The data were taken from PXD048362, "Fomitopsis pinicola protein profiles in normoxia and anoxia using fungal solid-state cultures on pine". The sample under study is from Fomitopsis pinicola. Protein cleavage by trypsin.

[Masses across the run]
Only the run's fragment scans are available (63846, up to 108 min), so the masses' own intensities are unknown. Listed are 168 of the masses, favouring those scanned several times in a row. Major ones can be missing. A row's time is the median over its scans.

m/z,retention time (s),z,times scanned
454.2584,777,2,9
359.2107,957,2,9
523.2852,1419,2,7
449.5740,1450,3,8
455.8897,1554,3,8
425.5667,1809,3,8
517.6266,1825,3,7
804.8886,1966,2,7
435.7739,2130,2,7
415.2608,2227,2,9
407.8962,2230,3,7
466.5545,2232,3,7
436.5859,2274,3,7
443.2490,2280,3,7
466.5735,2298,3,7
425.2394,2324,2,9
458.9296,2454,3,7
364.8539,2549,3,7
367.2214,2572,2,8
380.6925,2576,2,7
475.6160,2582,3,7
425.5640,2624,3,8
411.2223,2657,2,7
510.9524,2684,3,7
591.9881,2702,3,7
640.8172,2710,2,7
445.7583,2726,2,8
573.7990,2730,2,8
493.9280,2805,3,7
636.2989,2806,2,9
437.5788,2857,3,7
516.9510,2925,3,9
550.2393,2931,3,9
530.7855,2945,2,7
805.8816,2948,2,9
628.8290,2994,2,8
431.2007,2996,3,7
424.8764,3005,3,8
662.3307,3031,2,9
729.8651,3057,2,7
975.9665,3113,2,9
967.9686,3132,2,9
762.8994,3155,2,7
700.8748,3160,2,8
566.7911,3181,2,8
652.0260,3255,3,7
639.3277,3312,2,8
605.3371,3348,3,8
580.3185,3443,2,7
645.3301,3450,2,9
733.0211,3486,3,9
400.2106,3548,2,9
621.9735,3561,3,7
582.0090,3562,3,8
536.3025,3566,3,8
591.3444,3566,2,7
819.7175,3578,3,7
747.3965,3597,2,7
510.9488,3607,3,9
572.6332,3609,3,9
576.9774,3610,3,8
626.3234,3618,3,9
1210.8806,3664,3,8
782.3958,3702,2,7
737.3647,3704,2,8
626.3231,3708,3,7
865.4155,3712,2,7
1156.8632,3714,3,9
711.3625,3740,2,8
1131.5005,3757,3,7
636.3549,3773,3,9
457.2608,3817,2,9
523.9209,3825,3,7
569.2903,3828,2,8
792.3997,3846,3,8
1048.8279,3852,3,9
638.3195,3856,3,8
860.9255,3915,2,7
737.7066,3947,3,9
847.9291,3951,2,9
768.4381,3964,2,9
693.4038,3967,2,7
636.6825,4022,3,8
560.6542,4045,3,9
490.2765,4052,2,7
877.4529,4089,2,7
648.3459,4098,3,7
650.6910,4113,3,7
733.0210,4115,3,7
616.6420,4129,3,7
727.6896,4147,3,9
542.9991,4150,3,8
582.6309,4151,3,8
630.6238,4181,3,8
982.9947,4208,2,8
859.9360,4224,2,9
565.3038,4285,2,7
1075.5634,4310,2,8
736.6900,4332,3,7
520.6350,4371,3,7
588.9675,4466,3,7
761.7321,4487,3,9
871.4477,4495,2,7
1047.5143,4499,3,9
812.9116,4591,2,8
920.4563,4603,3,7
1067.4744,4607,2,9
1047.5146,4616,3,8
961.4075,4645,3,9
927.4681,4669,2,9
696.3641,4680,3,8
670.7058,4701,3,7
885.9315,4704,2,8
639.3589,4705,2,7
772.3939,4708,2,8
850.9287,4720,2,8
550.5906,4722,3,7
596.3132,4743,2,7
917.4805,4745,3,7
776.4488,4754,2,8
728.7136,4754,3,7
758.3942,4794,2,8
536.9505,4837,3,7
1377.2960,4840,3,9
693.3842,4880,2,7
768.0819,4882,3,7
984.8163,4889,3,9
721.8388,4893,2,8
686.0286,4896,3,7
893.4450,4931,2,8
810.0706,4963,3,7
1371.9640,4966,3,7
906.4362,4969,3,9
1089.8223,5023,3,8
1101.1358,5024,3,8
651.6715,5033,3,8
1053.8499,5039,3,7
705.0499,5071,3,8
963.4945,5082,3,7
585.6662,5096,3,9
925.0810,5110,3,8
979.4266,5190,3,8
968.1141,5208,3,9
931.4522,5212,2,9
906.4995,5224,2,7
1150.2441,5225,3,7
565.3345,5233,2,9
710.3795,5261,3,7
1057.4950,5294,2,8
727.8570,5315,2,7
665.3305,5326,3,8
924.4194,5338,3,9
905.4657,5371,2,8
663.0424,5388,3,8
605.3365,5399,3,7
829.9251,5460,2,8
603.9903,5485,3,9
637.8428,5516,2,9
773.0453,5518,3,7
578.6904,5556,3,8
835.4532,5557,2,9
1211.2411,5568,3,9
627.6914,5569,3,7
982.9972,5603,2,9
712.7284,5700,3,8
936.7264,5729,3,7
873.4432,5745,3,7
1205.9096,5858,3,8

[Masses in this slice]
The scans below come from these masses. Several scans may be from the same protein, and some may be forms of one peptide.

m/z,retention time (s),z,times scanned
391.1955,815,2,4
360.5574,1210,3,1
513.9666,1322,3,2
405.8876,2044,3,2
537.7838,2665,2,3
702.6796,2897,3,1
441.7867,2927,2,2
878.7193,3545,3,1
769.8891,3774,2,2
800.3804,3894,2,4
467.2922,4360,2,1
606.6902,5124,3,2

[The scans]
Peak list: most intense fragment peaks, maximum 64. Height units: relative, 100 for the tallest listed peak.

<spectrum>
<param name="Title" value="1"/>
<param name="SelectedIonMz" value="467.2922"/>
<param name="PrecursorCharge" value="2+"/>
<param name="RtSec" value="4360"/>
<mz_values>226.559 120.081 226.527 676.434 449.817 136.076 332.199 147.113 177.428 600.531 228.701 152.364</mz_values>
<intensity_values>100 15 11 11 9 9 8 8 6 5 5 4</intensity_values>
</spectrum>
Best hit: SGLFALVVK
Reliability: good
Source protein: Importin N-terminal domain-containing protein (FOMPIDRAFT_1159700, S8EHJ7, Fomitopsis schrenkii)
Marked peaks:
- 147.11: y1
- 676.43: y6
- 120.08: Imm-F

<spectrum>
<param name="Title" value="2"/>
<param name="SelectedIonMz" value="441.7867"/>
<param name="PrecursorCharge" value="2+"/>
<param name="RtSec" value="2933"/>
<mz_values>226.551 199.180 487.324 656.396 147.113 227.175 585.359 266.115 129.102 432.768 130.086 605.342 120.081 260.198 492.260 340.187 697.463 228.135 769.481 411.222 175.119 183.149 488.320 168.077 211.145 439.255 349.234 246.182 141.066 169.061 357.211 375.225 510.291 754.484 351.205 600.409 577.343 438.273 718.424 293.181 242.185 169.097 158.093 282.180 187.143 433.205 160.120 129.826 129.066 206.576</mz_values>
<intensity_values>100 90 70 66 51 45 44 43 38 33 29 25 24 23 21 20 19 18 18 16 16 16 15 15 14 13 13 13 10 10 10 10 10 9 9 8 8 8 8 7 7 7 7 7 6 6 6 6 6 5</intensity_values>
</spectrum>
Best hit: ILAPLEVK
Reliability: good
Source protein: Protein kinase domain-containing protein (FOMPIDRAFT_1049984, S8E4W1, Fomitopsis schrenkii)
Marked peaks:
- 147.11: y1
- 246.18: y2
- 375.23: y3
- 585.36: y5
- 293.18: y5^2
- 656.40: y6
- 769.48: y7
- 227.18: b2
- 129.10: y1-H2O
- 130.09: y1-NH3
- 357.21: y3-H2O
- 199.18: a2
- 282.18: internal LAP
- 340.19: internal PLE
- 411.22: internal APLE
- 439.26: internal PLEV
Likely also present: QGPLGGILK (2+, m/z 441.77): y2 260.20, y5 487.32, y6 600.41, y7 697.46, y8 754.48

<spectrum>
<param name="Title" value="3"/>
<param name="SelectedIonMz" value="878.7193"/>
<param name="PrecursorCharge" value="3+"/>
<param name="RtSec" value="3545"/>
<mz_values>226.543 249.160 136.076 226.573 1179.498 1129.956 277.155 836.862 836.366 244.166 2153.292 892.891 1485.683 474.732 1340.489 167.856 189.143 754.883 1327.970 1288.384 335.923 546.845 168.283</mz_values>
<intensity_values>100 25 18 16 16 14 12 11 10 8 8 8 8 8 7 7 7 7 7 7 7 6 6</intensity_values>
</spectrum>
Best hit: YIVDDEDLPQAMDEEGC(cam)PPRER
Reliability: tentative
Source protein: Protein kinase domain-containing protein (FOMPIDRAFT_1049984, S8E4W1, Fomitopsis schrenkii), if the peptide is right
Marked peaks:
- 836.37: y14^2
- 892.89: y15^2
- 1129.96: y19^2
- 1179.50: y20^2
- 277.16: b2
- 249.16: a2
- 136.08: Imm-Y
- 836.86: y14^2 M+1

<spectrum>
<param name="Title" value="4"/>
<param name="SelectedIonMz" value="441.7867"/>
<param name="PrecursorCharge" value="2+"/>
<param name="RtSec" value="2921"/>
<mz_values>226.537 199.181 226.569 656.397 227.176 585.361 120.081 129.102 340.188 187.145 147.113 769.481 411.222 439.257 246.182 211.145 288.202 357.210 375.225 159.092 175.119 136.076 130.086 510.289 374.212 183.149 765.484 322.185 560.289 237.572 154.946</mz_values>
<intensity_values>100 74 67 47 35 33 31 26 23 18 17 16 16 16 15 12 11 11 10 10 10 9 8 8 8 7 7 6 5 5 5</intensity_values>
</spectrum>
The same precursor as scan 2 and at about the same time. Shared peaks include that scan's b2, y1, y2, y3, y5, y6 and y7.
Best hit: ILAPLEVK
Reliability: good
Source protein: Protein kinase domain-containing protein (FOMPIDRAFT_1049984, S8E4W1, Fomitopsis schrenkii)
Marked peaks:
- 147.11: y1
- 246.18: y2
- 375.23: y3
- 585.36: y5
- 656.40: y6
- 769.48: y7
- 227.18: b2
- 129.10: y1-H2O
- 130.09: y1-NH3
- 357.21: y3-H2O
- 199.18: a2
- 183.15: internal PL-CO
- 211.15: internal PL
- 340.19: internal PLE
- 411.22: internal APLE
- 439.26: internal PLEV

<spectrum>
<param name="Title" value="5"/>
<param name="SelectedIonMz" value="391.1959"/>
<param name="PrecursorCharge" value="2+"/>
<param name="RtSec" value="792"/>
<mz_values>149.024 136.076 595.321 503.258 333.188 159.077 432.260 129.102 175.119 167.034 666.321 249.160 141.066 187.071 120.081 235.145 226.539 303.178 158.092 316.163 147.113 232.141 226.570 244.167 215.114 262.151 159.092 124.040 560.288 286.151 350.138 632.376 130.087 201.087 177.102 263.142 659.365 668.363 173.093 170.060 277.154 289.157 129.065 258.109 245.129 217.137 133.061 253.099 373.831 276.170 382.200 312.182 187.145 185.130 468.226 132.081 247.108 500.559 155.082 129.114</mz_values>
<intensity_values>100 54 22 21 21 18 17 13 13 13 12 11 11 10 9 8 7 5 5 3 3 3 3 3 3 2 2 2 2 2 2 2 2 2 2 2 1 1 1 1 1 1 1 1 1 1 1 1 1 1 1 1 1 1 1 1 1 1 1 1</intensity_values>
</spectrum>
Best hit: GEYVTGR
Reliability: fair
Source protein: Protein kinase domain-containing protein (FOMPIDRAFT_1049984, S8E4W1, Fomitopsis schrenkii), if the peptide is right
Marked peaks:
- 175.12: y1
- 232.14: y2
- 333.19: y3
- 432.26: y4
- 595.32: y5
- 187.07: b2
- 350.14: b3
- 158.09: y1-NH3
- 215.11: y2-NH3
- 316.16: y3-NH3
- 289.16: y5-H2O^2
- 159.08: a2
- 129.11: Imm-R
- 136.08: Imm-Y

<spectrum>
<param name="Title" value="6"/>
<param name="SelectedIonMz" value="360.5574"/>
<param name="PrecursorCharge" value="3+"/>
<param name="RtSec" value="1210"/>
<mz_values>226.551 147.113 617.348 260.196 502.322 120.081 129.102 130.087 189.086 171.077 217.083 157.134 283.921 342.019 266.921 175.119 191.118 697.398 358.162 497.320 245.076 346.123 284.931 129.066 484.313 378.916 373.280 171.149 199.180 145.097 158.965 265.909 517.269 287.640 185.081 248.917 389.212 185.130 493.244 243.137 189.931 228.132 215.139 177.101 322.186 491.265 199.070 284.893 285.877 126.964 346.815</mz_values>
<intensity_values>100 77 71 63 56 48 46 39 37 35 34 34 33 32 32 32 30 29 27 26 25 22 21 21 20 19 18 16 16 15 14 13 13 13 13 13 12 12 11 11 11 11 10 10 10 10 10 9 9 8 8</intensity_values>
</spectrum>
Best hit: unknown

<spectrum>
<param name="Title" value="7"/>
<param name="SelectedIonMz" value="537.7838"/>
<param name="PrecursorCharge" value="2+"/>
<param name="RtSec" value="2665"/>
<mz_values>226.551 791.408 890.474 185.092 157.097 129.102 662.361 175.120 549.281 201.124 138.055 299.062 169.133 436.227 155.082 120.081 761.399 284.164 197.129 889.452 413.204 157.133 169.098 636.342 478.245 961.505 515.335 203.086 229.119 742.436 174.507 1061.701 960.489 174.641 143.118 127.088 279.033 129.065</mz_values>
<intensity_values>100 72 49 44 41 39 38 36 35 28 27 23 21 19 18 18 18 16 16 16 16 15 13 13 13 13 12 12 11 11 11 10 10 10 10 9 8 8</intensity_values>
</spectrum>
Best hit: SPVELATAMR
Reliability: firm
Source protein: Protein kinase domain-containing protein (FOMPIDRAFT_1049984, S8E4W1, Fomitopsis schrenkii)
Marked peaks:
- 175.12: y1
- 478.25: y4
- 549.28: y5
- 662.36: y6
- 791.41: y7
- 890.47: y8
- 185.09: b2
- 284.16: b3
- 413.20: b4
- 157.10: a2
- 169.13: internal PV-CO
- 197.13: internal PV
- 201.12: internal VE-CO
- 203.09: internal AM
- 229.12: internal VE

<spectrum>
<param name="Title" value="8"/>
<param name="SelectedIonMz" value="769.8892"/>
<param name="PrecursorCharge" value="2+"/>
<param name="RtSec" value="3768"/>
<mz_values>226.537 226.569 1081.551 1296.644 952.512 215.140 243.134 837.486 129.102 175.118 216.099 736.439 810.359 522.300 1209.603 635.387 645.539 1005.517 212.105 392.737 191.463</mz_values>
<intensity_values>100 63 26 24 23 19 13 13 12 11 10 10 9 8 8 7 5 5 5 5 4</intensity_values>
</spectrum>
Best hit: IESQEDTTLSFIR
Reliability: firm
Source protein: Protein kinase domain-containing protein (FOMPIDRAFT_1049984, S8E4W1, Fomitopsis schrenkii)
Marked peaks:
- 175.12: y1
- 522.30: y4
- 635.39: y5
- 736.44: y6
- 837.49: y7
- 952.51: y8
- 1081.55: y9
- 1209.60: y10
- 1296.64: y11
- 243.13: b2
- 215.14: a2
- 216.10: internal SQ

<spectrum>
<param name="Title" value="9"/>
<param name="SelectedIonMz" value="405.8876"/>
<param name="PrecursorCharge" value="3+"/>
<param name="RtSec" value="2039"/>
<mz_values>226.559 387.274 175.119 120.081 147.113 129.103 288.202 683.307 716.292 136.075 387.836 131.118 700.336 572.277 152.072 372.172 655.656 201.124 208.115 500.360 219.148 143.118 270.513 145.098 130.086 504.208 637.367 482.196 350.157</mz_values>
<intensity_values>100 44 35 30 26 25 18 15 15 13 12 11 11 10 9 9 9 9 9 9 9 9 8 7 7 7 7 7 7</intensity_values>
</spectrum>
Best hit: SFHTQDIVIR
Reliability: firm
Source protein: Nicotinate phosphoribosyltransferase (FOMPIDRAFT_1063457, S8EVB1, Fomitopsis schrenkii)
Marked peaks:
- 175.12: y1
- 288.20: y2
- 387.27: y3
- 500.36: y4
- 372.17: b3
- 716.29: b6
- 120.08: Imm-F

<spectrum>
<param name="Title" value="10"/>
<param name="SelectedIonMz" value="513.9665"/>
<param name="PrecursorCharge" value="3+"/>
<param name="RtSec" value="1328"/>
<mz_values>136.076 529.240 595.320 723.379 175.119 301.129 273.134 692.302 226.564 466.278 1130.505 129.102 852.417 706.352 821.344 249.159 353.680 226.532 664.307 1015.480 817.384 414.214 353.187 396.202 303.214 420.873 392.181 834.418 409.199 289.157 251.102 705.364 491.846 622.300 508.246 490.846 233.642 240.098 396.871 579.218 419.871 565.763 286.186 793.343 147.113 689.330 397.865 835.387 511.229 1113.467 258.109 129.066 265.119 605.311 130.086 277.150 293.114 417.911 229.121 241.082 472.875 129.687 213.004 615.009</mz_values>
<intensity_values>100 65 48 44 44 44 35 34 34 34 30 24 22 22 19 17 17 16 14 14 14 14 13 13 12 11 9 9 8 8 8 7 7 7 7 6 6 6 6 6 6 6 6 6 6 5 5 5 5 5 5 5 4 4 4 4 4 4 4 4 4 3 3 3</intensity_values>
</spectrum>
Best hit: no confident match

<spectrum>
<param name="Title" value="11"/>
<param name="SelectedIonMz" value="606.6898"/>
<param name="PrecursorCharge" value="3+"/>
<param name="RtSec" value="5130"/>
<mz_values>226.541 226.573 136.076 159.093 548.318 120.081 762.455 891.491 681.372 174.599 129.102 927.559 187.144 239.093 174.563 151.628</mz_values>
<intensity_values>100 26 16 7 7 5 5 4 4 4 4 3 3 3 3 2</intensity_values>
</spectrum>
Best hit: KLITVVAAMETLPLYR
Reliability: tentative
Source protein: Protein kinase domain-containing protein (FOMPIDRAFT_1049984, S8E4W1, Fomitopsis schrenkii), if the peptide is right
Marked peaks:
- 548.32: y4
- 762.46: y6
- 891.49: y7
- 927.56: b9
- 136.08: Imm-Y

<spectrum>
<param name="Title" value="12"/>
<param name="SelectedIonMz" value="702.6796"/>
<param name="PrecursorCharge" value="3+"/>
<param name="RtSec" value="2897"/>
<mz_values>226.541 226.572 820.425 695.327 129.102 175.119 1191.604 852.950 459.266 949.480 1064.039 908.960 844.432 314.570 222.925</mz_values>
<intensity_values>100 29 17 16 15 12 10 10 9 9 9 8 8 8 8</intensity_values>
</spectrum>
Best hit: DGTQNTNALNKEFVDNAVR
Reliability: good
Source protein: Importin N-terminal domain-containing protein (FOMPIDRAFT_1159700, S8EHJ7, Fomitopsis schrenkii)
Marked peaks:
- 175.12: y1
- 459.27: y4
- 820.43: y7
- 949.48: y8
- 1191.60: y10
- 852.95: y15^2
- 844.43: y15-NH3^2

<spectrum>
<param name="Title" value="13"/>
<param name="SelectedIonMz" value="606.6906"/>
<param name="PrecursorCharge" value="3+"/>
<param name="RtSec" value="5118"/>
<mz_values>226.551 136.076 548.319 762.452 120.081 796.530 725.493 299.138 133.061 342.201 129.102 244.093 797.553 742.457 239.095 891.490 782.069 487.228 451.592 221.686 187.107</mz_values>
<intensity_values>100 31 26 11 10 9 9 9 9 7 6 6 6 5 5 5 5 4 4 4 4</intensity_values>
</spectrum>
Best hit: KLITVVAAMETLPLYR
Reliability: good
Source protein: Protein kinase domain-containing protein (FOMPIDRAFT_1049984, S8E4W1, Fomitopsis schrenkii)
Marked peaks:
- 548.32: y4
- 762.45: y6
- 891.49: y7
- 725.49: b7
- 796.53: b8
- 136.08: Imm-Y

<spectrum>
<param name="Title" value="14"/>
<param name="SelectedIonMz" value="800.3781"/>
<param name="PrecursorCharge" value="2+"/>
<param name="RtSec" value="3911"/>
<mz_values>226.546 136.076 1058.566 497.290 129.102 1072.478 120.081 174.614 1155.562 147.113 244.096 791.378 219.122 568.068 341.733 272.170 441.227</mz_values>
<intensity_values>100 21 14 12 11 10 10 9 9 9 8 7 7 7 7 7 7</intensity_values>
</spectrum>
Best hit: no reliable match

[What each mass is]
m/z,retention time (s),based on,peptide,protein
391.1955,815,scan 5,GEYVTGR (uncertain),"Protein kinase domain-containing protein (S8E4W1), if the peptide is right"
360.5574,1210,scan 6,unassigned,-
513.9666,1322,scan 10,unassigned,-
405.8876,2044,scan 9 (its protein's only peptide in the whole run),SFHTQDIVIR,Nicotinate phosphoribosyltransferase (S8EVB1) (rests on one peptide)
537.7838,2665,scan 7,SPVELATAMR,Protein kinase domain-containing protein (S8E4W1)
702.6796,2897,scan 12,DGTQNTNALNKEFVDNAVR,Importin N-terminal domain-containing protein (S8EHJ7)
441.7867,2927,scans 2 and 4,ILAPLEVK,Protein kinase domain-containing protein (S8E4W1)
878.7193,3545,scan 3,YIVDDEDLPQAMDEEGC(cam)PPRER (uncertain),"Protein kinase domain-containing protein (S8E4W1), if the peptide is right"
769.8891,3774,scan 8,IESQEDTTLSFIR,Protein kinase domain-containing protein (S8E4W1)
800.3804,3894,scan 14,unassigned,-
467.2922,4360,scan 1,SGLFALVVK,Importin N-terminal domain-containing protein (S8EHJ7)
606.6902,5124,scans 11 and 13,KLITVVAAMETLPLYR,Protein kinase domain-containing protein (S8E4W1)

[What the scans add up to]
- Scans 1 and 12: 2 peptides of Importin N-terminal domain-containing protein (FOMPIDRAFT_1159700, S8EHJ7, Fomitopsis schrenkii). These scans cover residues 382-400 and 811-819 of its 1023 residues.
- Scans 2, 4, 7, 8 and 13: 4 peptides of Protein kinase domain-containing protein (FOMPIDRAFT_1049984, S8E4W1, Fomitopsis schrenkii). These scans cover residues 175-182, 245-260, 399-411 and 491-500 of its 651 residues. Scans 3, 5 and 11 may belong here too.